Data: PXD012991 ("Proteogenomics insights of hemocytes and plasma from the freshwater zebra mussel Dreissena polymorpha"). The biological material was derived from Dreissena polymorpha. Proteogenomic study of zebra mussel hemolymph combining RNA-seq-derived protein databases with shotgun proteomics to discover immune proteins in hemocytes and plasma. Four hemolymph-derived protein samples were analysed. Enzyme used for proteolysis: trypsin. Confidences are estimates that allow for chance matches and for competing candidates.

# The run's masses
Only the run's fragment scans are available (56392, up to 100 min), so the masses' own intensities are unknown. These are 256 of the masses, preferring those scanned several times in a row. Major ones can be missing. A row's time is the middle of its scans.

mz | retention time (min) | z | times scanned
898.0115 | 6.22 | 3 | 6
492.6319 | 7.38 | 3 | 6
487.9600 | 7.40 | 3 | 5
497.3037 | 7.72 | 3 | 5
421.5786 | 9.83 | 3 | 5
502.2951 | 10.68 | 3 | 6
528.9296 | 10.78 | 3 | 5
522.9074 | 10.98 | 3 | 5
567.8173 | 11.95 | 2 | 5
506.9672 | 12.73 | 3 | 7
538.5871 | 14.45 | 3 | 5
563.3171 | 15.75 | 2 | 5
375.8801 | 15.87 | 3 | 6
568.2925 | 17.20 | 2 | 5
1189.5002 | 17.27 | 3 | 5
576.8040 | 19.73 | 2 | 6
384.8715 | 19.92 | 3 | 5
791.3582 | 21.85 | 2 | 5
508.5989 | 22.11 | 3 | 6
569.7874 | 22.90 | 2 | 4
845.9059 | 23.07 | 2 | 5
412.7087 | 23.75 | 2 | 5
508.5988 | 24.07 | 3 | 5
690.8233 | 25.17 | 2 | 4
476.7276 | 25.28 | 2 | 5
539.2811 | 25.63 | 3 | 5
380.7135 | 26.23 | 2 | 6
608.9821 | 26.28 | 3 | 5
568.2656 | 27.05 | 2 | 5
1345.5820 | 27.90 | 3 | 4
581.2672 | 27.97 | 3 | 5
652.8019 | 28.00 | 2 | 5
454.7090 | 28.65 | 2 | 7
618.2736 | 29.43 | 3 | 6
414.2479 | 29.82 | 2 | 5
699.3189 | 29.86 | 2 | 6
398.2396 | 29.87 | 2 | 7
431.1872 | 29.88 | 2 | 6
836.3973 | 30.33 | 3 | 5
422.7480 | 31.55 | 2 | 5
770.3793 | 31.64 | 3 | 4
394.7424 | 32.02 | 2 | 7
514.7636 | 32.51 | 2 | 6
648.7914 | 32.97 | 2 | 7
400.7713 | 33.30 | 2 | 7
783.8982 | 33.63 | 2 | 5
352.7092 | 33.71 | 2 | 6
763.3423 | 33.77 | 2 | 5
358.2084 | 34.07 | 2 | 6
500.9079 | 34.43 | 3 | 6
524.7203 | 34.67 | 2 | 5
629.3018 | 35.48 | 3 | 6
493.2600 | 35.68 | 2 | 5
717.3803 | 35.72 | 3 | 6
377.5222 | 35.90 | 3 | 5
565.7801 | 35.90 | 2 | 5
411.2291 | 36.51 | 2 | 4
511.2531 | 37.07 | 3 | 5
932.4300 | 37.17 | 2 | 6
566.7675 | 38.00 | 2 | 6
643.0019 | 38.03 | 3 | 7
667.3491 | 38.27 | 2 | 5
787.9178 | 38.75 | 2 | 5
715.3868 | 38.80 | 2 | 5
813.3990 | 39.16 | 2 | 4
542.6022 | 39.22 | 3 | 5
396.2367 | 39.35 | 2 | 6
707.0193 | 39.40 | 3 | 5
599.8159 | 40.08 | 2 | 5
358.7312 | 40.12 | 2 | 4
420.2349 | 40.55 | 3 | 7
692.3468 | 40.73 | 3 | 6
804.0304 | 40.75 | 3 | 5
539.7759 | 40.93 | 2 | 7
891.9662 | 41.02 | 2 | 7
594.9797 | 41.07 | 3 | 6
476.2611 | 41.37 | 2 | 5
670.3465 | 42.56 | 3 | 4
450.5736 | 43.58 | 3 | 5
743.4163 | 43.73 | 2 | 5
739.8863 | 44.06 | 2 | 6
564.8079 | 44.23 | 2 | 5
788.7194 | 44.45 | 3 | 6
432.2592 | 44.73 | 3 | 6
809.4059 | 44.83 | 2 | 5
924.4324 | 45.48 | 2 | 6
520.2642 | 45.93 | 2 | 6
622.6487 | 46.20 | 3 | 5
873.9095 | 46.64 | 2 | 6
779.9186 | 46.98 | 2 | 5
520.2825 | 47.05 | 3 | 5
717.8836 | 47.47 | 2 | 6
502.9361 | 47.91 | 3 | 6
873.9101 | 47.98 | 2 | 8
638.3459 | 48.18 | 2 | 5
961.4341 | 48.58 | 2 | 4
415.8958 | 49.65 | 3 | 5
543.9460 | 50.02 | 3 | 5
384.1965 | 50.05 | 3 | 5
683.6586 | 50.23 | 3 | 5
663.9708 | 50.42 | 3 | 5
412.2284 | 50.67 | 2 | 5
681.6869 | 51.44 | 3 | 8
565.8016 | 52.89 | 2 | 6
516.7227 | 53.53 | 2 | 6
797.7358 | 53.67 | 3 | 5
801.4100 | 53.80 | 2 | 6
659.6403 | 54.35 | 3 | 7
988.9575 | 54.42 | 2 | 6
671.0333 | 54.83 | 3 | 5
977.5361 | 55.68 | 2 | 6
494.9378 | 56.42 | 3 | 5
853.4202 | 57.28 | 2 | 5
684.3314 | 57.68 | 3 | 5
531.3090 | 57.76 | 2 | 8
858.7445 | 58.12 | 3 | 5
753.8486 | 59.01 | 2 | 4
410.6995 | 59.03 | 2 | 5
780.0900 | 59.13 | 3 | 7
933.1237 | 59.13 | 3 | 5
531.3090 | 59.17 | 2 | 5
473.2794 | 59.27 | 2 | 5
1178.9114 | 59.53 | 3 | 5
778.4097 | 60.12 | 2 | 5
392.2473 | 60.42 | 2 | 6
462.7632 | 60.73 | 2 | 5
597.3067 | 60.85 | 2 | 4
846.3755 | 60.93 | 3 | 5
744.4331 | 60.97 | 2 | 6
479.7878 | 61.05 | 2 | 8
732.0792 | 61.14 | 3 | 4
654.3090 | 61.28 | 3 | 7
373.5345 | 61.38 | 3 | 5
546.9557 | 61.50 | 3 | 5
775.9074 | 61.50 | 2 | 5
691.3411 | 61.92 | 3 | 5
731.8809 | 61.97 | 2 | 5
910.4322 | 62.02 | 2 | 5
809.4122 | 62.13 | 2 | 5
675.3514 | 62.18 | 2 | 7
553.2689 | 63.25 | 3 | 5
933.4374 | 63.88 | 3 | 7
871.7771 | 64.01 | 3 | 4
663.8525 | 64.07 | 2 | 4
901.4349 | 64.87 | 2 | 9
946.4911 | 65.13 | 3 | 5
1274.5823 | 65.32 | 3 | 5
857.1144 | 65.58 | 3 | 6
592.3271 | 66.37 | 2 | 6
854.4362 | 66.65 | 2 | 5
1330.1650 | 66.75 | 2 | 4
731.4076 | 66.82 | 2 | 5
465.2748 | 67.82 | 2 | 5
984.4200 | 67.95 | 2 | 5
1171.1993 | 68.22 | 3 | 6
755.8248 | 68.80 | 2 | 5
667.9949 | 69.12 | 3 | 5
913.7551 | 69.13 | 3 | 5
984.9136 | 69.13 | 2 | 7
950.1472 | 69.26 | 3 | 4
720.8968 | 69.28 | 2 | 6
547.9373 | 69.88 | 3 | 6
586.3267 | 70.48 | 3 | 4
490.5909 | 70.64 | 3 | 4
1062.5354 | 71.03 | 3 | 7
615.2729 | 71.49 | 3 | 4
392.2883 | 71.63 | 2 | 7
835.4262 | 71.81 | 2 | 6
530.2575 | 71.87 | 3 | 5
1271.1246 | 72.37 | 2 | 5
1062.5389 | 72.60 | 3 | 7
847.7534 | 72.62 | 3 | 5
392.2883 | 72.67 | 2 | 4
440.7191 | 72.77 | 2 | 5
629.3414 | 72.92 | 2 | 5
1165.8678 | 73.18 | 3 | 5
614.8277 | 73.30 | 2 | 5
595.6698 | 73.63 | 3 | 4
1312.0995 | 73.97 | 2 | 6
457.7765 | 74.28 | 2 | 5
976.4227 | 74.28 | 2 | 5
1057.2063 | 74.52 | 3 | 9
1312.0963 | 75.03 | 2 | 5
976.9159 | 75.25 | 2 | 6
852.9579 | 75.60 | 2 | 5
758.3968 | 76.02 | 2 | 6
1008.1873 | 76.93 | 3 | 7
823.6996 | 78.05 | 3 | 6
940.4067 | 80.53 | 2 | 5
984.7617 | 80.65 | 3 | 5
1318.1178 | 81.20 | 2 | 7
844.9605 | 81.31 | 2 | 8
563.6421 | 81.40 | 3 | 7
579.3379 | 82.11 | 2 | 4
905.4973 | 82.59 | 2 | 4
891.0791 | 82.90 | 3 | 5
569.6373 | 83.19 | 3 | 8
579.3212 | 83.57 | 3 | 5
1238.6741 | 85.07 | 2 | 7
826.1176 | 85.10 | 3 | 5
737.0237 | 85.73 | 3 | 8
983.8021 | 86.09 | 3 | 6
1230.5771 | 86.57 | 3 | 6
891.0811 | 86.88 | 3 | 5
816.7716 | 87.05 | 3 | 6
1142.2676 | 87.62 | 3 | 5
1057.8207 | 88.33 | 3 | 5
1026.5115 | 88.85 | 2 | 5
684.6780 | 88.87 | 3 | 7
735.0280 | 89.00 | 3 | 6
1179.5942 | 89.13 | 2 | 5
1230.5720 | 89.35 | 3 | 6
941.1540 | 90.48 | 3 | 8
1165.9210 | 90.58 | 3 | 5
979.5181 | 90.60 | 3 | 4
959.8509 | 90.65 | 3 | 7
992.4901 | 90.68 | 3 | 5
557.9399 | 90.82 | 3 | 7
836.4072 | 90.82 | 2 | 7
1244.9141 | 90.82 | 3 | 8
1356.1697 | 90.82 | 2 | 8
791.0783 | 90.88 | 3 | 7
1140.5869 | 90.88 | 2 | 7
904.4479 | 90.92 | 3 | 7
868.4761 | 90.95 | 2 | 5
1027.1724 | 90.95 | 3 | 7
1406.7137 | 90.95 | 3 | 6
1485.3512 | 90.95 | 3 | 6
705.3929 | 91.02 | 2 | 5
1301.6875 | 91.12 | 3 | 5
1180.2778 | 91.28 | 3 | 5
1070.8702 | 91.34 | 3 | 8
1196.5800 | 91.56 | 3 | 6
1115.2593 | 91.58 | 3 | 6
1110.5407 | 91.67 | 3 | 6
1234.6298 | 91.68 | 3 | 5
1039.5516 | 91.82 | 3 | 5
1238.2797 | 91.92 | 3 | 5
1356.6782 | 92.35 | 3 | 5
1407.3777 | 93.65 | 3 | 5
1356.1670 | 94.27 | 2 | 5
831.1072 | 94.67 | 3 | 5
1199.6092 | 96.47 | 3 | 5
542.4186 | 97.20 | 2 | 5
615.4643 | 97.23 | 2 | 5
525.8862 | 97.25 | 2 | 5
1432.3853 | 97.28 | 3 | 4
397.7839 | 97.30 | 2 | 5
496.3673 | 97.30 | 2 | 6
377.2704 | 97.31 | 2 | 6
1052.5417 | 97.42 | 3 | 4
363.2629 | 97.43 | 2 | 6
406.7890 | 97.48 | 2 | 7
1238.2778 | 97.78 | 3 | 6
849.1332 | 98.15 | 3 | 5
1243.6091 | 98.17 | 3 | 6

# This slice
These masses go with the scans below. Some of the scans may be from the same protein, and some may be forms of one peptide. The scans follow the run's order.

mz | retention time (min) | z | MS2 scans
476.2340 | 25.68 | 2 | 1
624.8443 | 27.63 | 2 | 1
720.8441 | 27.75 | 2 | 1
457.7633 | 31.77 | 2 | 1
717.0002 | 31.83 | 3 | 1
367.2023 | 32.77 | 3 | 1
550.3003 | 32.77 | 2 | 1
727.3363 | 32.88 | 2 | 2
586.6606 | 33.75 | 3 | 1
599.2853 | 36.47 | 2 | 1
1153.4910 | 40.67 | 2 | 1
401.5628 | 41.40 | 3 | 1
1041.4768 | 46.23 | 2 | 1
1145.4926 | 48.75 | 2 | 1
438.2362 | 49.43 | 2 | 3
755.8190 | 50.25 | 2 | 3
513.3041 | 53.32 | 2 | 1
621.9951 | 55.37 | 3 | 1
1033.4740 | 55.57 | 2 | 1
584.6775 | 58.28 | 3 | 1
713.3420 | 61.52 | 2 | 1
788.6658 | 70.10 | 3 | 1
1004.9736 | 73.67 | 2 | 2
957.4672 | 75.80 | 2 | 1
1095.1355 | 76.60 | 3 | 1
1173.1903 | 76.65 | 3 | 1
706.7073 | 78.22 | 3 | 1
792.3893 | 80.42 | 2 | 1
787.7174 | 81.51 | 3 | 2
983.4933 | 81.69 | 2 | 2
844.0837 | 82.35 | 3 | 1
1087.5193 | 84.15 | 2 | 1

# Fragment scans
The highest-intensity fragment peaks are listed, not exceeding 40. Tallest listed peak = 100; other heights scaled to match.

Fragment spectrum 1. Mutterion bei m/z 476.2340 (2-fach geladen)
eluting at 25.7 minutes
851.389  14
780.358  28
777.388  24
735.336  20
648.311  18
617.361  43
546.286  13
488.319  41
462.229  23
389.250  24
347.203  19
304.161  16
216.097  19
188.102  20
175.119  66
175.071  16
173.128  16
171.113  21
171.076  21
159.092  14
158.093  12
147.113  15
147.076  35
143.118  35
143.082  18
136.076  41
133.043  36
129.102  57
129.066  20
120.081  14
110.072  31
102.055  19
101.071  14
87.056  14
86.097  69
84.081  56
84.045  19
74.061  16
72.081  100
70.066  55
Top hit: SSC[Carbamidomethyl]EVTIR
Match confidence: confident
Source protein: 2'-phosphotransferase (DPMN_099354, A0A9D4LDW4)
What each peak is: 72.081 imm V, 74.061 imm T, 84.045 imm E-H2O, 86.097 imm L/I, 102.055 imm E, 133.043 imm C(cam), 147.076 a2, 158.093 y1-NH3, 175.071 b2, 175.119 y1, 389.250 y3, 488.319 y4, 617.361 y5, 777.388 y6

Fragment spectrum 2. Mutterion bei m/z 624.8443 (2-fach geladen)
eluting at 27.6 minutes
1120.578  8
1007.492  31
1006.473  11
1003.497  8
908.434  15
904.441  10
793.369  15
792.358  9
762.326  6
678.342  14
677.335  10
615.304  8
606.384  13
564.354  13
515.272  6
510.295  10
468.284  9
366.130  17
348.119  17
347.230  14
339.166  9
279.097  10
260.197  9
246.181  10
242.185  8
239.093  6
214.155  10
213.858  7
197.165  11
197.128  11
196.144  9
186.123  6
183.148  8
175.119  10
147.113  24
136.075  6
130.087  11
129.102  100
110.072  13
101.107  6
Top hit: KIVGC[Carbamidomethyl]SC[Carbamidomethyl]VVVK
Match confidence: confident
Source protein: 40S ribosomal protein S12 (DPMN_089879, A0A9D4KXU1)
What each peak is: 101.107 a1, 129.102 y1-H2O, 130.087 y1-NH3, 147.113 y1, 242.185 b2, 246.181 y2, 904.441 b8, 908.434 y8, 1003.497 b9, 1007.492 y9, 1120.578 y10

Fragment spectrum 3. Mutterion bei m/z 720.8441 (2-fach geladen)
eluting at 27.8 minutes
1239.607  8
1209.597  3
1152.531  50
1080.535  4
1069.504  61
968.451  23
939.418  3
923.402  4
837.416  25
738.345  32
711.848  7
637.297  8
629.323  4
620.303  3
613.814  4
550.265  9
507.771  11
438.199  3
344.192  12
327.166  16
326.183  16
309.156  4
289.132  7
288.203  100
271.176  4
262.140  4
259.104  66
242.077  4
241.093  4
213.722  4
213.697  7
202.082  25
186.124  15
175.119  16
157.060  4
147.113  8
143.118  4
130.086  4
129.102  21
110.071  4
Top hit: SNGITMVTSC[Carbamidomethyl]KDK
Match confidence: confident
Source protein: Coronin (DPMN_056136, A0A9D4CR63)
What each peak is: 129.102 y1-H2O, 130.086 y1-NH3, 147.113 y1, 202.082 b2, 241.093 b3-H2O, 242.077 b3-NH3, 259.104 b3, 262.140 y2, 289.132 internal C[Carbamidomethyl]K, 550.265 y4, 620.303 y11++, 637.297 y5, 738.345 y6, 837.416 y7, 968.451 y8, 1069.504 y9, 1239.607 y11

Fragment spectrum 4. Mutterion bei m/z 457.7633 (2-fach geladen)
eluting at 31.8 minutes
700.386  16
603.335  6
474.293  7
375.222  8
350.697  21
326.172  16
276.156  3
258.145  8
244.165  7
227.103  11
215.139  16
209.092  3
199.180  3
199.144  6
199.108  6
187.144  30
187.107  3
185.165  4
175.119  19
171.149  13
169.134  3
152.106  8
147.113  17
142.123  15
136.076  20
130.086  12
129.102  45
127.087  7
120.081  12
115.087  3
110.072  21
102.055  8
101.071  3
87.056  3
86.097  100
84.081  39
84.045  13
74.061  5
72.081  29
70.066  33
Top hit: LTPEVVEK
Match confidence: probable
Source protein: 2'-phosphotransferase (DPMN_099354, A0A9D4LDW4)
What each peak is: 70.066 imm P, 72.081 imm V, 74.061 imm T, 84.045 imm E-H2O, 84.081 imm K-NH3, 86.097 imm L/I, 102.055 imm E, 129.102 y1-H2O, 130.086 y1-NH3, 147.113 y1, 171.149 internal VV-CO, 187.144 a2, 199.108 internal TP, 199.144 internal VV, 209.092 internal PE-H2O, 215.139 b2, 227.103 internal PE, 258.145 y2-H2O, 276.156 y2, 326.172 internal PEV, 350.697 y6++, 375.222 y3, 474.293 y4, 603.335 y5, 700.386 y6

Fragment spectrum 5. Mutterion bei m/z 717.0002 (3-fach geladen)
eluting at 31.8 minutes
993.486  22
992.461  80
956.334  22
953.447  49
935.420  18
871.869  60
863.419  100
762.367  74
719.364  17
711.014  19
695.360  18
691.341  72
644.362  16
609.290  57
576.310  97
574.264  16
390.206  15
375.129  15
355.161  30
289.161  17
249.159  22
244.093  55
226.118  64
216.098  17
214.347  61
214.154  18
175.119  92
Top hit: AKNEMPSSSPQETADSVTNR
Match confidence: confident
Source protein: 2'-phosphotransferase (DPMN_099354, A0A9D4LDW4)
What each peak is: 175.119 y1, 216.098 internal TN, 226.118 internal PQ, 244.093 internal NE, 289.161 y2, 355.161 internal PQE, 390.206 y3, 574.264 b5, 576.310 y5, 609.290 y11++, 691.341 y6, 762.367 y7, 863.419 y8, 992.461 y9

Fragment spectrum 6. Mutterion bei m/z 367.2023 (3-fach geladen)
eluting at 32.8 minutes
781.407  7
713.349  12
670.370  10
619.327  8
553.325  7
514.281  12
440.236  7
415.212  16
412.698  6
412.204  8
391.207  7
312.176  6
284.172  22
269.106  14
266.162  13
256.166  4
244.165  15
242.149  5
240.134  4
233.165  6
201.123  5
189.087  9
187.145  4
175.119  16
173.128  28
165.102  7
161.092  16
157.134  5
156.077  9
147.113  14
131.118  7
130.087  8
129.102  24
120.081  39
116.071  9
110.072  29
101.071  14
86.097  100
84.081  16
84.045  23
Top hit: TSLQGVVMHK
Match confidence: confident
Source protein: Uncharacterized protein (DPMN_145644, A0A9D4J1D9)
What each peak is: 84.045 imm Q-NH3, 84.081 imm K-NH3, 86.097 imm L/I, 101.071 imm Q, 110.072 imm H, 129.102 y1-H2O, 130.087 y1-NH3, 147.113 y1, 161.092 a2, 173.128 internal SL-CO, 189.087 b2, 201.123 internal SL, 242.149 internal LQ, 256.166 internal GVV, 266.162 y2-H2O, 269.106 internal MH, 284.172 y2, 391.207 y7-NH3++, 415.212 y3, 514.281 y4, 670.370 y6, 781.407 y7-NH3

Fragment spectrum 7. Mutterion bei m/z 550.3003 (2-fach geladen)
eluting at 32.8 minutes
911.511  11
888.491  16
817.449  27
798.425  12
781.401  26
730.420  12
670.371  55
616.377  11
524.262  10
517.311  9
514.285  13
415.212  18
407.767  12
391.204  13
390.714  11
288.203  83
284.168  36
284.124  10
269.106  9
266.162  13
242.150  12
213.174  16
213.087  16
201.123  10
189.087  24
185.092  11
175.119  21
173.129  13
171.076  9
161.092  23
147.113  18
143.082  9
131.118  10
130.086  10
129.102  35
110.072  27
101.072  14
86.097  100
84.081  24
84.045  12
The same neutral mass as scan 6, in a different charge state and at about the same time. Shared peaks include scan 6's b2, y1, y2, y3, y4 and y6.
Top hit: TSLQGVVMHK
Match confidence: confident
Source protein: Uncharacterized protein (DPMN_145644, A0A9D4J1D9)
What each peak is: 84.045 imm Q-NH3, 84.081 imm K-NH3, 86.097 imm L/I, 101.072 imm Q, 110.072 imm H, 129.102 y1-H2O, 130.086 y1-NH3, 147.113 y1, 161.092 a2, 171.076 b2-H2O, 173.129 internal SL-CO, 189.087 b2, 201.123 internal SL, 242.150 internal LQ, 266.162 y2-H2O, 269.106 internal MH, 284.168 y2, 391.204 y7-NH3++, 415.212 y3, 514.285 y4, 670.371 y6, 781.401 y7-NH3, 798.425 y7, 911.511 y8

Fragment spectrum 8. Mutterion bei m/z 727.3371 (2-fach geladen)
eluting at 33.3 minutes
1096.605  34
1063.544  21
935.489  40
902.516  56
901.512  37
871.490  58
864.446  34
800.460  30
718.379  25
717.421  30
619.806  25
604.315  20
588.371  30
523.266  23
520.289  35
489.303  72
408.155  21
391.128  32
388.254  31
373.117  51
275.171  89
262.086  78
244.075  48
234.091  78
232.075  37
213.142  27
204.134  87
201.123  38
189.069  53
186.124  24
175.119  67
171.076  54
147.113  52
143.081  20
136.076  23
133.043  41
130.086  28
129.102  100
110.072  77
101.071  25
Top hit: C[Carbamidomethyl]TEQAM[Oxidation]EVTLAGK
Match confidence: confident
Source protein: Uncharacterized protein (DPMN_145644, A0A9D4J1D9)
What each peak is: 101.071 imm Q, 129.102 y1-H2O, 130.086 y1-NH3, 133.043 a1, 147.113 y1, 186.124 y2-H2O, 201.123 internal VT, 204.134 y2, 234.091 a2, 244.075 b2-H2O, 262.086 b2, 275.171 y3, 373.117 b3-H2O, 388.254 y4, 391.128 b3, 489.303 y5, 523.266 y10-H2O++, 588.371 y6, 864.446 y8, 871.490 y9-CH4SO, 935.489 y9, 1063.544 y10

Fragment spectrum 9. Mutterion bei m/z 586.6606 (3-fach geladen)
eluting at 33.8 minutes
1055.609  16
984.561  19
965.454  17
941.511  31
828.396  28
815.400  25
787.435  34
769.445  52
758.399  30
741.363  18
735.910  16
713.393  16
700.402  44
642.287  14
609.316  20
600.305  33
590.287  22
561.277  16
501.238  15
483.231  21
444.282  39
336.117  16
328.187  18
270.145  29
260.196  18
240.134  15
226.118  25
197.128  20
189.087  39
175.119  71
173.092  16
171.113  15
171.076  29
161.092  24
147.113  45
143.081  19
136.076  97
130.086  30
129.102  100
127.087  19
Top hit: STVATATAASKPVEPSIK
Match confidence: confident
Source protein: ABC1 atypical kinase-like domain-containing protein (DPMN_071552, A0A9D3Z4V8)
What each peak is: 129.102 y1-H2O, 130.086 y1-NH3, 147.113 y1, 161.092 a2, 171.076 b2-H2O, 189.087 b2, 260.196 y2, 270.145 b3-H2O, 328.187 y6-NH3++, 444.282 y4, 735.910 y15++, 769.445 y7, 984.561 y9, 1055.609 y10

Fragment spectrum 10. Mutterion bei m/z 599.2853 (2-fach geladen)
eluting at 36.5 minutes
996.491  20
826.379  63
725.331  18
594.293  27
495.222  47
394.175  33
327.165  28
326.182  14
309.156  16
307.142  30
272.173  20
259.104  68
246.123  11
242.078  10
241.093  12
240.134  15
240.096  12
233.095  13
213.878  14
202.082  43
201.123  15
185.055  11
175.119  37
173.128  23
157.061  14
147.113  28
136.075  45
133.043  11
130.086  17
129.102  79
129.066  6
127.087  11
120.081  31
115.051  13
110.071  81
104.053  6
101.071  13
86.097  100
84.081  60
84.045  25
Compared with scan 3, the neutral mass is about 243.12 Da lighter. The peaks in common include scan 3's b2, b3 and y1. Moved by the same mass: that scan's y4 to 307.142 (y2 here), y5 to 394.175 (y3 here), y6 to 495.222 (y4 here), y7 to 594.293 (y5 here), y8 to 725.331 (y6 here).
Top hit: SNGITMVTSC[Carbamidomethyl]K
Match confidence: confident
Source protein: Coronin (DPMN_056136, A0A9D4CR63)
What each peak is: 84.081 imm K-NH3, 86.097 imm L/I, 104.053 imm M, 129.102 y1-H2O, 130.086 y1-NH3, 133.043 imm C(cam), 147.113 y1, 173.128 internal VT-CO, 185.055 b2-NH3, 201.123 internal VT, 202.082 b2, 233.095 internal TM, 241.093 b3-H2O, 242.078 b3-NH3, 259.104 b3, 307.142 y2, 394.175 y3, 495.222 y4, 594.293 y5, 725.331 y6, 826.379 y7, 996.491 y9

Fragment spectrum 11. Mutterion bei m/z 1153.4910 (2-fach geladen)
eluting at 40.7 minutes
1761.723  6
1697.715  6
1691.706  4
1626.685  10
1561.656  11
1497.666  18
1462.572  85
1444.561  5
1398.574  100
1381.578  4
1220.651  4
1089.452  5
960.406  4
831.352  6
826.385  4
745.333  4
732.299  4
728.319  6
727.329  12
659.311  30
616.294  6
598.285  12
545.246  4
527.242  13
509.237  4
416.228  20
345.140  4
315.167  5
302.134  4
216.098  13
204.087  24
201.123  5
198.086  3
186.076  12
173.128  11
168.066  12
Top hit: SINTEAEVPM[Oxidation]EEEGDGGEGPSR
Match confidence: confident
Source protein: TROVE domain-containing protein (DPMN_100593, A0A9D4LG75)
What each peak is: 173.128 a2, 198.086 internal NT-H2O, 201.123 b2, 216.098 internal NT, 302.134 internal TEA, 315.167 b3, 345.140 internal NTE, 416.228 y4, 527.242 b5-H2O, 545.246 b5, 598.285 b6-H2O, 616.294 b6, 659.311 y7, 727.329 b7-H2O, 728.319 b7-NH3, 745.333 b7, 826.385 b8-H2O, 831.352 y9, 960.406 y10, 1089.452 y11, 1398.574 y14-CH4SO, 1444.561 y14-H2O, 1462.572 y14, 1561.656 y15, 1626.685 y16-CH4SO, 1697.715 b17-CH4SO, 1761.723 b17

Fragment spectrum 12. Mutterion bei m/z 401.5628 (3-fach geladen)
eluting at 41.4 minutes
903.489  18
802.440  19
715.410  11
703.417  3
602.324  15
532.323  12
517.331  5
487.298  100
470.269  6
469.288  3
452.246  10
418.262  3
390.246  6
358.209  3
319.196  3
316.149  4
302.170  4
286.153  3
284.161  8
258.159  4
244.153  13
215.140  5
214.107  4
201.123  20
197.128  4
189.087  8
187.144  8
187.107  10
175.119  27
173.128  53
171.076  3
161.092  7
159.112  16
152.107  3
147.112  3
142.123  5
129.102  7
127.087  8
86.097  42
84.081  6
Top hit: VSLTSLDPSKR
Match confidence: confident
Source protein: Coronin (DPMN_056136, A0A9D4CR63)
What each peak is: 84.081 imm K-NH3, 86.097 imm L/I, 159.112 a2, 161.092 internal TS-CO, 171.076 internal TS-H2O, 173.128 internal SL-CO, 175.119 y1, 187.107 b2, 187.144 internal LT-CO, 189.087 internal TS, 197.128 internal LT-H2O, 201.123 internal SL, 215.140 internal LT, 244.153 y4++, 284.161 internal SLT-H2O, 302.170 internal SLT, 316.149 internal SLD, 358.209 y6++, 390.246 y3, 452.246 y8++, 469.288 y4-H2O, 487.298 y4, 602.324 y5, 715.410 y6, 802.440 y7, 903.489 y8

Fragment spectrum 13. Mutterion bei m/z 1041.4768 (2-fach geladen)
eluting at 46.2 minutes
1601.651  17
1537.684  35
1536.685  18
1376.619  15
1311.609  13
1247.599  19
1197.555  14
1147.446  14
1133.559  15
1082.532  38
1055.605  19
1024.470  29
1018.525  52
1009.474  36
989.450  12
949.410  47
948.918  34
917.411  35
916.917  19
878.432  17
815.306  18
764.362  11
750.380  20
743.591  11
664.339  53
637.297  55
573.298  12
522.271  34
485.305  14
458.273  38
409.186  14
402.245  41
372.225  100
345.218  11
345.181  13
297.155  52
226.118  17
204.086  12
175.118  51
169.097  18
Top hit: GKPAQC[Carbamidomethyl]ENDGFQIDIM[Oxidation]SR
Match confidence: confident
Source protein: Uncharacterized protein (DPMN_145644, A0A9D4J1D9)
What each peak is: 169.097 b2-NH3, 175.118 y1, 297.155 internal PAQ, 409.186 y3, 458.273 y4-CH4SO, 522.271 y4, 573.298 y5-CH4SO, 637.297 y5, 750.380 y6, 878.432 y7, 916.917 y16-CH4SO++, 917.411 y16-CH4SO++ 13C, 948.918 y16++, 1009.474 prec-CH4SO++, 1018.525 y9-CH4SO, 1082.532 y9, 1133.559 y10-CH4SO, 1197.555 y10, 1247.599 y11-CH4SO, 1311.609 y11

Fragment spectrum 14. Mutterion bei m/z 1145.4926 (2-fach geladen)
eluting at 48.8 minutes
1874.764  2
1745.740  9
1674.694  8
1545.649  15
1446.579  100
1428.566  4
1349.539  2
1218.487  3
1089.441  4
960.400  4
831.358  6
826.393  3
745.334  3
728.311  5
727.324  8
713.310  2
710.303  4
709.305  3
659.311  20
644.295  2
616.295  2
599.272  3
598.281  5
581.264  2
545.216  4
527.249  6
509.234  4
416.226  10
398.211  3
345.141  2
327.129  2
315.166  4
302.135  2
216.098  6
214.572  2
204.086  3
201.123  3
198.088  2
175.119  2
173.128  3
Compared with scan 11, this peptide measures about 16.00 Da lighter. The peaks in common include scan 11's b3, b6, b7, y4, y7, y9, y10 and y11. Moved by the same mass: that scan's y14 to 1446.579, y15 to 1545.649.
Top hit: SINTEAEVPMEEEGDGGEGPSR
Match confidence: confident
Source protein: TROVE domain-containing protein (DPMN_100593, A0A9D4LG75)
What each peak is: 173.128 a2, 175.119 y1, 198.088 internal NT-H2O, 201.123 b2, 216.098 internal NT, 302.135 internal TEA, 315.166 b3, 327.129 internal NTE-H2O, 345.141 internal NTE, 416.226 y4, 527.249 b5-H2O, 598.281 b6-H2O, 599.272 b6-NH3, 616.295 b6, 659.311 y7, 727.324 b7-H2O, 728.311 b7-NH3, 745.334 b7, 826.393 b8-H2O, 831.358 y9, 960.400 y10, 1089.441 y11, 1218.487 y12, 1349.539 y13, 1428.566 y14-H2O, 1446.579 y14, 1545.649 y15, 1674.694 y16, 1874.764 b18

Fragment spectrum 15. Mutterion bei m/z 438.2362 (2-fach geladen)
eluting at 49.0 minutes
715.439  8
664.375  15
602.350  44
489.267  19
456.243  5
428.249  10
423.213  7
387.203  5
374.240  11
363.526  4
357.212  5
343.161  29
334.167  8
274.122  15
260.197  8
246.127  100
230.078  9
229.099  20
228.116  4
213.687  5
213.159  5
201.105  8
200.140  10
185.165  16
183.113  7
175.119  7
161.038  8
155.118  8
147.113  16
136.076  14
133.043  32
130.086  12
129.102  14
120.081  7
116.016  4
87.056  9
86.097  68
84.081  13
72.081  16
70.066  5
Top hit: C[Carbamidomethyl]LLDNIK
Match confidence: confident
Source protein: Uncharacterized protein (DPMN_145644, A0A9D4J1D9)
What each peak is: 84.081 imm K-NH3, 86.097 imm L/I, 87.056 imm N, 129.102 y1-H2O, 130.086 y1-NH3, 133.043 a1, 147.113 y1, 230.078 internal DN, 246.127 a2, 260.197 y2, 274.122 b2, 343.161 internal LDN, 357.212 y3-NH3, 374.240 y3, 387.203 b3, 456.243 internal LLDN, 489.267 y4, 602.350 y5, 715.439 y6

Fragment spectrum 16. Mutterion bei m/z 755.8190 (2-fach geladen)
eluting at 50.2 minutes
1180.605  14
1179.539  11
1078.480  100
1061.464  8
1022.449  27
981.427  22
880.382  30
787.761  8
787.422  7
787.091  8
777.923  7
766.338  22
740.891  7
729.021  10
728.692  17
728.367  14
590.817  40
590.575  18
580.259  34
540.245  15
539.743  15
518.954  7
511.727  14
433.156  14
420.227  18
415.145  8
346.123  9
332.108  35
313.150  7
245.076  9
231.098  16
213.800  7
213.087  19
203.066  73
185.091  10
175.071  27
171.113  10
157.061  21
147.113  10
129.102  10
Top hit: SDETPTNWC[Carbamidomethyl]C[Carbamidomethyl]LK
Match confidence: confident
Source protein: Coactosin-like protein (DPMN_170267, A0A9D4DYX7)
What each peak is: 129.102 y1-H2O, 147.113 y1, 175.071 a2, 203.066 b2, 213.087 internal ET-H2O, 231.098 internal ET, 245.076 internal DE, 313.150 internal PTN, 332.108 b3, 346.123 internal DET, 415.145 b4-H2O, 420.227 y3, 433.156 b4, 539.743 y8++, 540.245 y8++ 13C, 580.259 y4, 766.338 y5, 880.382 y6, 981.427 y7, 1078.480 y8, 1179.539 y9

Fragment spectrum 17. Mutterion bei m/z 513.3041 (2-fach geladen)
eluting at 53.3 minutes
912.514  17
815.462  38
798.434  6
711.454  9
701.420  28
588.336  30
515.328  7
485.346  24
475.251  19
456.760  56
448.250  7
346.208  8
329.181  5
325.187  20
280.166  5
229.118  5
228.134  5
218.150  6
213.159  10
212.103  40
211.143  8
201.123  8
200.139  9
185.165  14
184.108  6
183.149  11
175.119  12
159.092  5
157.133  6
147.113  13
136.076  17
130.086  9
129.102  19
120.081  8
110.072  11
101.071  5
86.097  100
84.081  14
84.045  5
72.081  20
Top hit: IPNILEQAK
Match confidence: confident
Source protein: Uncharacterized protein (DPMN_145644, A0A9D4J1D9)
What each peak is: 84.045 imm E-H2O, 84.081 imm K-NH3, 86.097 imm L/I, 101.071 imm Q, 129.102 y1-H2O, 130.086 y1-NH3, 147.113 y1, 183.149 a2, 184.108 internal PN-CO, 200.139 y2-H2O, 201.123 y2-NH3, 211.143 b2, 212.103 internal PN, 218.150 y2, 228.134 internal NI, 325.187 b3, 329.181 y3-NH3, 346.208 y3, 448.250 y8-NH3++, 456.760 y8++, 475.251 y4, 588.336 y5, 701.420 y6, 798.434 y7-NH3, 815.462 y7, 912.514 y8

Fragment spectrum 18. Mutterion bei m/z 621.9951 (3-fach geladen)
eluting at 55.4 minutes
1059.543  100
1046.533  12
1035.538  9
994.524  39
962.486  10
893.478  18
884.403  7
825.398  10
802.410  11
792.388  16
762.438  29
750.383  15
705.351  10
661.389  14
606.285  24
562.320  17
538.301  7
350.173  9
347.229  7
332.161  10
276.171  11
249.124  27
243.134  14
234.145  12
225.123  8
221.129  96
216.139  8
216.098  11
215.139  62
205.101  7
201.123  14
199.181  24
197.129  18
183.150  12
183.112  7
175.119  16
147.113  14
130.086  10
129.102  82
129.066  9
Top hit: EILSSFKPGLSVSSQER
Match confidence: probable
Source protein: ABC1 atypical kinase-like domain-containing protein (DPMN_071552, A0A9D3Z4V8)
What each peak is: 175.119 y1, 215.139 a2, 225.123 b2-H2O, 243.134 b2, 606.285 y5, 705.351 y6, 792.388 y7, 962.486 y9, 1059.543 y10
Another precursor seems to contribute: TFTMTVTNSLK (2+, m/z 621.82): 147.113 y1, 249.124 b2, 347.229 y3, 350.173 b3, 562.320 y5, 661.389 y6, 762.438 y7, 893.478 y8, 994.524 y9

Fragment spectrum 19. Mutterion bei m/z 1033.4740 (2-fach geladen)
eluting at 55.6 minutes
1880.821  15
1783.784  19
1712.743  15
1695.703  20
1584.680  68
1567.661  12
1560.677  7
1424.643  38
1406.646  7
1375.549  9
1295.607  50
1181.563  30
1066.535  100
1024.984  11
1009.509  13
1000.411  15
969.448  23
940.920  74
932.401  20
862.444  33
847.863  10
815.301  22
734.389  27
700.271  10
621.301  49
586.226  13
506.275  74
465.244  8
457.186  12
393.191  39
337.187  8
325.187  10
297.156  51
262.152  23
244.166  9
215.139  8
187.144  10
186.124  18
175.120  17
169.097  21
Compared with scan 13, this peptide measures about 16.01 Da lighter. Recurring here: scan 13's y1. Shifted by that mass: that scan's y3 to 393.191, y4 to 506.275, y5 to 621.301, y6 to 734.389, y7 to 862.444.
Top hit: GKPAQC[Carbamidomethyl]ENDGFQIDIMSR
Match confidence: confident
Source protein: Uncharacterized protein (DPMN_145644, A0A9D4J1D9)
What each peak is: 169.097 b2-NH3, 175.120 y1, 186.124 b2, 262.152 y2, 297.156 internal PAQ, 337.187 b4-NH3, 393.191 y3, 457.186 internal PAQC[Carbamidomethyl], 465.244 b5-NH3, 506.275 y4, 586.226 internal PAQC[Carbamidomethyl]E, 621.301 y5, 700.271 internal PAQC[Carbamidomethyl]EN, 734.389 y6, 847.863 y14-H2O++, 862.444 y7, 932.401 y16-NH3++, 940.920 y16++, 1000.411 b9, 1009.509 y8, 1066.535 y9, 1181.563 y10, 1295.607 y11, 1406.646 y12-H2O, 1424.643 y12, 1560.677 b14, 1567.661 y13-NH3, 1584.680 y13, 1695.703 y14-NH3, 1712.743 y14, 1783.784 y15, 1880.821 y16

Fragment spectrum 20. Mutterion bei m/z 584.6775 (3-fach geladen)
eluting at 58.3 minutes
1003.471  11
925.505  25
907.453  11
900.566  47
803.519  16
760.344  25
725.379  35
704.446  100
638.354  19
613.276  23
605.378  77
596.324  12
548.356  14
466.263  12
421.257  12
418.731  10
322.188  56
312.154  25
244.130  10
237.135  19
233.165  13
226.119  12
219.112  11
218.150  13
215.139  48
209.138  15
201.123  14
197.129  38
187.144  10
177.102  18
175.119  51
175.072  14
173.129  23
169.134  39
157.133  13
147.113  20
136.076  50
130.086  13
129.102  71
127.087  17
Top hit: LAHVSTKDPVVGFILR
Match confidence: confident
Source protein: TROVE domain-containing protein (DPMN_100593, A0A9D4LG75)
What each peak is: 157.133 a2, 175.119 y1, 312.154 internal DPV, 322.188 b3, 421.257 b4, 548.356 y4, 605.378 y5, 704.446 y6, 803.519 y7, 900.566 y8
Another precursor seems to contribute: ELSLSTATFAK (2+, m/z 584.32): 147.113 y1, 218.150 y2, 466.263 y4, 638.354 y6, 725.379 y7, 925.505 y9

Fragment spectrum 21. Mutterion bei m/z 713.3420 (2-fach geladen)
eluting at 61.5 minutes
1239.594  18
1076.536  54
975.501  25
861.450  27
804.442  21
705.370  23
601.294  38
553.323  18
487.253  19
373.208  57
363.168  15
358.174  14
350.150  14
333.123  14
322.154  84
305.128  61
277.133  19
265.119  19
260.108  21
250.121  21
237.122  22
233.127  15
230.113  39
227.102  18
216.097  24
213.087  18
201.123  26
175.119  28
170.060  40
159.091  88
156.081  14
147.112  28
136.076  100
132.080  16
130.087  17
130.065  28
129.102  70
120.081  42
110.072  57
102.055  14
Top hit: WYTNFINNPEK
Match confidence: confident
Source protein: TROVE domain-containing protein (DPMN_100593, A0A9D4LG75)
What each peak is: 102.055 imm E, 120.081 imm F, 129.102 y1-H2O, 130.087 y1-NH3, 136.076 imm Y, 147.112 y1, 159.091 imm W, 216.097 internal TN, 227.102 internal PE, 237.122 internal YT-CO, 265.119 internal YT, 322.154 a2, 350.150 b2, 363.168 internal TNF, 373.208 y3, 487.253 y4, 601.294 y5, 861.450 y7, 975.501 y8, 1076.536 y9, 1239.594 y10

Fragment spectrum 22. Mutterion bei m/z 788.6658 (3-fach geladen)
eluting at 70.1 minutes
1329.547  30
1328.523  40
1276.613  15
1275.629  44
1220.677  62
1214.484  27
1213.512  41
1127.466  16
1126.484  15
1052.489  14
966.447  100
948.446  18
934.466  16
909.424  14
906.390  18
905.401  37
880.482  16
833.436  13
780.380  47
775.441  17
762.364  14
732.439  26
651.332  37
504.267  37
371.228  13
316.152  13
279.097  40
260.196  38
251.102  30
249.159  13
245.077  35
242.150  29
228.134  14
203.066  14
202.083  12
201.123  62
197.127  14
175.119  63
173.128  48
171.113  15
Top hit: YDESNNLSLDSC[Carbamidomethyl]GEEFDELK
Match confidence: confident
Source protein: Coactosin-like protein (DPMN_170267, A0A9D4DYX7)
What each peak is: 173.128 internal LS-CO, 201.123 internal LS, 202.083 internal SN, 203.066 internal DS, 228.134 internal NL, 245.077 internal DE, 251.102 a2, 260.196 y2, 279.097 b2, 316.152 internal SLD, 371.228 y3-H2O, 504.267 y4, 651.332 y5, 762.364 y6-H2O, 780.380 y6, 909.424 y7, 948.446 y8-H2O, 966.447 y8, 1126.484 y9, 1213.512 y10, 1328.523 y11

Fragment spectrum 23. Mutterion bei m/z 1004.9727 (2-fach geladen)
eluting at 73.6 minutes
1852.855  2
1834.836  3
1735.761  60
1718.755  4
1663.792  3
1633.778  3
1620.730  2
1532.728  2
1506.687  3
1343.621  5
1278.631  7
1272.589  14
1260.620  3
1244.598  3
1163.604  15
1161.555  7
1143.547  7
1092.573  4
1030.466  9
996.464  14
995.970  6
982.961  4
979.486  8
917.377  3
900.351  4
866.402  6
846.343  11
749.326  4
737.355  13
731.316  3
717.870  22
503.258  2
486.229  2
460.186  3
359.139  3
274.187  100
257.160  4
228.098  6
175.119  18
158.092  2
Top hit: [Acetyl]-ANMTDRDAIIEAYNDVR
Match confidence: confident
Source protein: Coactosin-like protein (DPMN_170267, A0A9D4DYX7)
What each peak is: 158.092 y1-NH3, 175.119 y1, 228.098 b2, 257.160 y2-NH3, 274.187 y2, 359.139 b3, 460.186 b4, 486.229 y4-NH3, 503.258 y4, 717.870 y12++, 731.316 b6, 737.355 y6, 846.343 b7, 866.402 y7, 900.351 b8-NH3, 917.377 b8, 979.486 y8, 995.970 prec-H2O++, 996.464 prec-NH3++, 1030.466 b9, 1092.573 y9, 1143.547 b10, 1163.604 y10, 1244.598 a11, 1260.620 y11-H2O, 1272.589 b11, 1278.631 y11, 1343.621 b12, 1506.687 b13, 1532.728 y13-NH3, 1620.730 b14, 1633.778 y14-NH3, 1735.761 b15, 1834.836 b16

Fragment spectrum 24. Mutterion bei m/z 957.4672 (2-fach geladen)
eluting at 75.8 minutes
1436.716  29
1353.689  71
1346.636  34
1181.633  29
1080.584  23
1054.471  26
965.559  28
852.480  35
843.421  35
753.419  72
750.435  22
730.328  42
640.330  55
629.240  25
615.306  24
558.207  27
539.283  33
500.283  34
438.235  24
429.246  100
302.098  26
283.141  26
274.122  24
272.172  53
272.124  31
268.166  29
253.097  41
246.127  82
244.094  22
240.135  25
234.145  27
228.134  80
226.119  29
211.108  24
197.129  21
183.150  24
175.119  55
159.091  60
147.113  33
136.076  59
Top hit: VQWM[Oxidation]GDTDLVLTTGFSK
Match confidence: confident
Source protein: Coronin (DPMN_056136, A0A9D4CR63)
What each peak is: 147.113 y1, 159.091 imm W, 211.108 b2-NH3, 228.134 b2, 234.145 y2, 438.235 y4, 539.283 y5, 640.330 y6, 753.419 y7, 852.480 y8, 965.559 y9, 1080.584 y10, 1181.633 y11, 1353.689 y13

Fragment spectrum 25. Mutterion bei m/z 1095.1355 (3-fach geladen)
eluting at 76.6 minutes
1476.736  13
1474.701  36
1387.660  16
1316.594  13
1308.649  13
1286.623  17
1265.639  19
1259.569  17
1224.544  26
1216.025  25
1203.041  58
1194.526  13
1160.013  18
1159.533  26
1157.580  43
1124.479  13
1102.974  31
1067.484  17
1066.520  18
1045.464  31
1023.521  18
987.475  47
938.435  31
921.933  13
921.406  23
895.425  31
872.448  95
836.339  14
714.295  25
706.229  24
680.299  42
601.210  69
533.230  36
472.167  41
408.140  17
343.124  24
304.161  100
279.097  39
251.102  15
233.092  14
Top hit: no confident match

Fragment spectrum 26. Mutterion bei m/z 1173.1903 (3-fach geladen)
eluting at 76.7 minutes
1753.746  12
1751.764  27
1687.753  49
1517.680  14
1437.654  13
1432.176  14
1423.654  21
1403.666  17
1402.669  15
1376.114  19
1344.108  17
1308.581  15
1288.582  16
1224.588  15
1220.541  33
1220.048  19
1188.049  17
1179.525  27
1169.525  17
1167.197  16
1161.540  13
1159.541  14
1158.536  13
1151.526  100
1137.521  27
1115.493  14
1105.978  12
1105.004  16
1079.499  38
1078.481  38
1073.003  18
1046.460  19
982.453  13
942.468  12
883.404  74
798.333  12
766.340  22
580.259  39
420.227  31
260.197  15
Top hit: not identified

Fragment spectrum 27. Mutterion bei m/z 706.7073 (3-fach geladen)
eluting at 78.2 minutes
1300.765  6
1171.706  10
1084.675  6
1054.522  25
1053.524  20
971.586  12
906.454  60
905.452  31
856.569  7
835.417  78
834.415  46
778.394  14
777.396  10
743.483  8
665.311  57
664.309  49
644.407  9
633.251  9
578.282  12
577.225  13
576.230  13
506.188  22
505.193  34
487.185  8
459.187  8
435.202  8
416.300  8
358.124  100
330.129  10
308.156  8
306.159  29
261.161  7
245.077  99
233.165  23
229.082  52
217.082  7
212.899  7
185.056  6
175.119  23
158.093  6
Top hit: LFEGEGGQESLDLVLDKLR
Match confidence: probable
Source protein: TROVE domain-containing protein (DPMN_100593, A0A9D4LG75)
What each peak is: 158.093 y1-NH3, 175.119 y1, 233.165 a2, 261.161 b2, 416.300 y3, 644.407 y5, 743.483 y6, 856.569 y7, 971.586 y8, 1084.675 y9, 1171.706 y10, 1300.765 y11

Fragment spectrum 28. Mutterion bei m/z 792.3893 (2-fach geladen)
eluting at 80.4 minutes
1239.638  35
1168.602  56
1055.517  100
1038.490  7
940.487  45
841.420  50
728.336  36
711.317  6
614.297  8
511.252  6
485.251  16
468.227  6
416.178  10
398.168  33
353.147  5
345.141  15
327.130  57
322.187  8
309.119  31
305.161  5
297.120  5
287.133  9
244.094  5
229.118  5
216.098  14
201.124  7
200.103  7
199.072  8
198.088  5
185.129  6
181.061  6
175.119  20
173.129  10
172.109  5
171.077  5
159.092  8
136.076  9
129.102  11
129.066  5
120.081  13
Top hit: ESQALDVLNEYFR
Match confidence: confident
Source protein: 40S ribosomal protein S12 (DPMN_089879, A0A9D4KXU1)
What each peak is: 120.081 imm F, 136.076 imm Y, 172.109 internal QA-CO, 175.119 y1, 185.129 internal AL, 198.088 internal SQ-H2O, 199.072 b2-H2O, 200.103 internal QA, 201.124 internal LD-CO, 216.098 internal SQ, 229.118 internal LD, 244.094 internal NE, 287.133 internal SQA, 305.161 y2-NH3, 322.187 y2, 327.130 b3-H2O, 345.141 b3, 398.168 b4-H2O, 416.178 b4, 468.227 y3-NH3, 485.251 y3, 511.252 b5-H2O, 614.297 y4, 711.317 y5-NH3, 728.336 y5, 841.420 y6, 940.487 y7, 1038.490 y8-NH3, 1055.517 y8, 1168.602 y9, 1239.638 y10

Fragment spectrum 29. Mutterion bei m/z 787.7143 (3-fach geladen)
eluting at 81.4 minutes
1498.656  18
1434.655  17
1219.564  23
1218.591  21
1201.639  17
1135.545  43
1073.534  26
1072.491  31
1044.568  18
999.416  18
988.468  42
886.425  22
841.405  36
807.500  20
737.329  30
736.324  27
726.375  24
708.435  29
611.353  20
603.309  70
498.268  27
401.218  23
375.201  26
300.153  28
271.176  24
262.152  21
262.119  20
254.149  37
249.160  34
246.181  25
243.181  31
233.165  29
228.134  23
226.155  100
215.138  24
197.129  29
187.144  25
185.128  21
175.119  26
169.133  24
Top hit: K[Carbamyl]VFLNFASEM[Oxidation]FFDDLHDVK
Match confidence: possible
Alternatives: [Carbamyl]-KVFLNFASEM[Oxidation]FFDDLHDVK (unlikely)
Positional isomers that this scan does not fully resolve.
Source protein: Coactosin-like protein (DPMN_170267, A0A9D4DYX7)
What each peak is (first sequence): 243.181 a2, 246.181 y2, 254.149 b2-NH3, 271.176 b2, 375.201 internal FLN, 401.218 b3-NH3, 498.268 y4, 611.353 y5, 726.375 y6, 841.405 y7, 988.468 y8, 1135.545 y9, 1434.655 y12-CH4SO, 1498.656 y12

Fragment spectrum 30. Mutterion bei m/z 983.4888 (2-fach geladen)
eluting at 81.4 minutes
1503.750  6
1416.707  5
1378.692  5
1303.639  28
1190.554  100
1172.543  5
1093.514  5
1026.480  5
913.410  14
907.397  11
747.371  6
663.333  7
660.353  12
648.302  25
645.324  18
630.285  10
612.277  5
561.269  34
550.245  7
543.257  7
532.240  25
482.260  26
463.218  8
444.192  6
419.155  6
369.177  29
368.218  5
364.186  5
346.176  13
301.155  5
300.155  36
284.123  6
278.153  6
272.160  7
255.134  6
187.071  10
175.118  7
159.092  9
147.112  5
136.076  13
Top hit: DAIYSILPSVC[Carbamidomethyl]VSPADMK
Match confidence: confident
Source protein: Uncharacterized protein (DPMN_145644, A0A9D4J1D9)
What each peak is: 136.076 imm Y, 147.112 y1, 187.071 b2, 272.160 a3, 278.153 y2, 284.123 internal PAD, 300.155 b3, 346.176 internal IYS-H2O, 364.186 internal IYS, 444.192 internal PSVC[Carbamidomethyl], 463.218 b4, 532.240 b5-H2O, 543.257 y5-H2O, 550.245 b5, 561.269 y5, 630.285 y6-H2O, 645.324 b6-H2O, 648.302 y6, 663.333 b6, 747.371 y7, 907.397 y8, 1172.543 y11-H2O, 1190.554 y11, 1303.639 y12, 1503.750 y14

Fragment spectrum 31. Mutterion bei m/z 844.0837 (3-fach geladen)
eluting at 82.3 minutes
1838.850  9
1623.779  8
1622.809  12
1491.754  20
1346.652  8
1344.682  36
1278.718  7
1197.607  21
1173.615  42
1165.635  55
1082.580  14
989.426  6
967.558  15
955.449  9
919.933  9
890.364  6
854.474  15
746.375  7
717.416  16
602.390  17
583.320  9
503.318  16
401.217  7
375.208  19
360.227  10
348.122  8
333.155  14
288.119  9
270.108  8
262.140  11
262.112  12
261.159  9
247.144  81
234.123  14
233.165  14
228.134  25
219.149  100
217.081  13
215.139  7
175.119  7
Top hit: VFLNFASEMFFDDLHDVKLDK
Match confidence: confident
Source protein: Coactosin-like protein (DPMN_170267, A0A9D4DYX7)
What each peak is: 217.081 internal SE, 219.149 a2, 228.134 internal LN, 233.165 internal FL-CO, 247.144 b2, 261.159 internal FL, 262.140 y2, 270.108 internal ASE-H2O, 288.119 internal ASE, 333.155 internal NFA, 348.122 internal SEM, 360.227 b3, 503.318 y4, 602.390 y5, 717.416 y6, 746.375 y12++, 854.474 y7, 919.933 y15++, 955.449 y16++, 967.558 y8, 1082.580 y9, 1197.607 y10, 1344.682 y11, 1491.754 y12, 1622.809 y13, 1838.850 y15

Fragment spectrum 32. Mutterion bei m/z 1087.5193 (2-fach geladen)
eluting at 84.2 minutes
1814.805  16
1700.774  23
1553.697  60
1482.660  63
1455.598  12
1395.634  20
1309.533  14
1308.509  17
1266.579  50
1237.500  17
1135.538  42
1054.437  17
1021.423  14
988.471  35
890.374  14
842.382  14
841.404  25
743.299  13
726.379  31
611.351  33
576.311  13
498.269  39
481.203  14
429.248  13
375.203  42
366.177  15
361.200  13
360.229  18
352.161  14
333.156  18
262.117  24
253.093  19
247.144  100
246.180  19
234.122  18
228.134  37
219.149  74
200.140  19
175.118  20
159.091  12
Compared with scan 31, the neutral mass is about 356.21 Da lighter. The peaks in common include that scan's b2 and b3. Shifted by that mass: that scan's y5 to 246.180 (y2 here), y7 to 498.269 (y4 here), y8 to 611.351 (y5 here), y9 to 726.379 (y6 here), y10 to 841.404 (y7 here).
Top hit: VFLNFASEMFFDDLHDVK
Match confidence: confident
Source protein: Coactosin-like protein (DPMN_170267, A0A9D4DYX7)
What each peak is: 200.140 internal LN-CO, 219.149 a2, 228.134 internal LN, 234.122 internal NF-CO, 246.180 y2, 247.144 b2, 253.093 internal HD, 262.117 internal NF, 333.156 internal NFA, 352.161 internal HDV, 360.229 b3, 366.177 internal DLH, 375.203 internal FLN, 481.203 internal DDLH, 498.269 y4, 611.351 y5, 726.379 y6, 841.404 y7, 842.382 y14-NH3++, 988.471 y8, 1135.538 y9, 1266.579 y10, 1395.634 y11, 1482.660 y12, 1553.697 y13, 1700.774 y14, 1814.805 y15

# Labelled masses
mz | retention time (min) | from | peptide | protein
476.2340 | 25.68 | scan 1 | SSC[Carbamidomethyl]EVTIR | 2'-phosphotransferase (A0A9D4LDW4)
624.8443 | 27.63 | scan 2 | KIVGC[Carbamidomethyl]SC[Carbamidomethyl]VVVK | 40S ribosomal protein S12 (A0A9D4KXU1)
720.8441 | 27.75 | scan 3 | SNGITMVTSC[Carbamidomethyl]KDK | Coronin (A0A9D4CR63)
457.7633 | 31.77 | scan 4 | LTPEVVEK | 2'-phosphotransferase (A0A9D4LDW4)
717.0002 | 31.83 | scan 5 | AKNEMPSSSPQETADSVTNR | 2'-phosphotransferase (A0A9D4LDW4)
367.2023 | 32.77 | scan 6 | TSLQGVVMHK | Uncharacterized protein (A0A9D4J1D9)
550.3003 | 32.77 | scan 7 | TSLQGVVMHK | Uncharacterized protein (A0A9D4J1D9)
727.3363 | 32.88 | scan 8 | C[Carbamidomethyl]TEQAM[Oxidation]EVTLAGK | Uncharacterized protein (A0A9D4J1D9)
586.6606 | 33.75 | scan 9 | STVATATAASKPVEPSIK | ABC1 atypical kinase-like domain-containing protein (A0A9D3Z4V8)
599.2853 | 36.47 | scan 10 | SNGITMVTSC[Carbamidomethyl]K | Coronin (A0A9D4CR63)
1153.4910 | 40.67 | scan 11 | SINTEAEVPM[Oxidation]EEEGDGGEGPSR | TROVE domain-containing protein (A0A9D4LG75)
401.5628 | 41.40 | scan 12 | VSLTSLDPSKR | Coronin (A0A9D4CR63)
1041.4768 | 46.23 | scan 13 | GKPAQC[Carbamidomethyl]ENDGFQIDIM[Oxidation]SR | Uncharacterized protein (A0A9D4J1D9)
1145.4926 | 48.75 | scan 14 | SINTEAEVPMEEEGDGGEGPSR | TROVE domain-containing protein (A0A9D4LG75)
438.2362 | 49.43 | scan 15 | C[Carbamidomethyl]LLDNIK | Uncharacterized protein (A0A9D4J1D9)
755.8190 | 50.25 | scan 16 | SDETPTNWC[Carbamidomethyl]C[Carbamidomethyl]LK | Coactosin-like protein (A0A9D4DYX7)
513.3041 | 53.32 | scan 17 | IPNILEQAK | Uncharacterized protein (A0A9D4J1D9)
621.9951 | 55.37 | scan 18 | EILSSFKPGLSVSSQER | ABC1 atypical kinase-like domain-containing protein (A0A9D3Z4V8)
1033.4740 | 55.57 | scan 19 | GKPAQC[Carbamidomethyl]ENDGFQIDIMSR | Uncharacterized protein (A0A9D4J1D9)
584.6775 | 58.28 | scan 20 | LAHVSTKDPVVGFILR | TROVE domain-containing protein (A0A9D4LG75)
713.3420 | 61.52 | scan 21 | WYTNFINNPEK | TROVE domain-containing protein (A0A9D4LG75)
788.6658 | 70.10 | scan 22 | YDESNNLSLDSC[Carbamidomethyl]GEEFDELK | Coactosin-like protein (A0A9D4DYX7)
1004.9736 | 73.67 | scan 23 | [Acetyl]-ANMTDRDAIIEAYNDVR | Coactosin-like protein (A0A9D4DYX7)
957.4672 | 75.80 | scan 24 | VQWM[Oxidation]GDTDLVLTTGFSK | Coronin (A0A9D4CR63)
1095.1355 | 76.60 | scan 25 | unknown | -
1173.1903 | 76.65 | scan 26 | unknown | -
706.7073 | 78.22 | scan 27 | LFEGEGGQESLDLVLDKLR | TROVE domain-containing protein (A0A9D4LG75)
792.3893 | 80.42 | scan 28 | ESQALDVLNEYFR | 40S ribosomal protein S12 (A0A9D4KXU1)
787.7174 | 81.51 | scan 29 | K[Carbamyl]VFLNFASEM[Oxidation]FFDDLHDVK (site uncertain) | Coactosin-like protein (A0A9D4DYX7)
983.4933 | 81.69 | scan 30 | DAIYSILPSVC[Carbamidomethyl]VSPADMK | Uncharacterized protein (A0A9D4J1D9)
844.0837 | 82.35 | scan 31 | VFLNFASEMFFDDLHDVKLDK | Coactosin-like protein (A0A9D4DYX7)
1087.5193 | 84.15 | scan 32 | VFLNFASEMFFDDLHDVK | Coactosin-like protein (A0A9D4DYX7)

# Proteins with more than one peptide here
- Scans 1, 4 and 5: 3 peptides of 2'-phosphotransferase (DPMN_099354, A0A9D4LDW4). These scans cover residues 373-380, 473-492 and 703-710 of its 802 residues.
- Scans 2 and 28: 2 peptides of 40S ribosomal protein S12 (DPMN_089879, A0A9D4KXU1). These scans cover residues 113-123 and 128-140 of its 143 residues.
- Scans 3, 10, 12 and 24: 4 peptides of Coronin (DPMN_056136, A0A9D4CR63). These scans cover residues 184-196, 223-239 and 388-398 of its 429 residues.
- Scans 6, 7, 8, 13, 15, 17, 19 and 30: 6 peptides of Uncharacterized protein (DPMN_145644, A0A9D4J1D9). These scans cover residues 172-189, 226-234, 383-395, 405-422, 445-451 and 477-486 of its 667 residues.
- Scans 9 and 18: 2 peptides of ABC1 atypical kinase-like domain-containing protein (DPMN_071552, A0A9D3Z4V8). These scans cover residues 99-116 and 171-187 of its 645 residues.
- Scans 11, 14, 20, 21 and 27: 4 peptides of TROVE domain-containing protein (DPMN_100593, A0A9D4LG75). These scans cover residues 167-177, 199-214 and 315-355 of its 586 residues.
- Scans 16, 22, 23, 29, 31 and 32: 6 peptides of Coactosin-like protein (DPMN_170267, A0A9D4DYX7). These scans cover residues 2-50 and 104-125 of its 143 residues.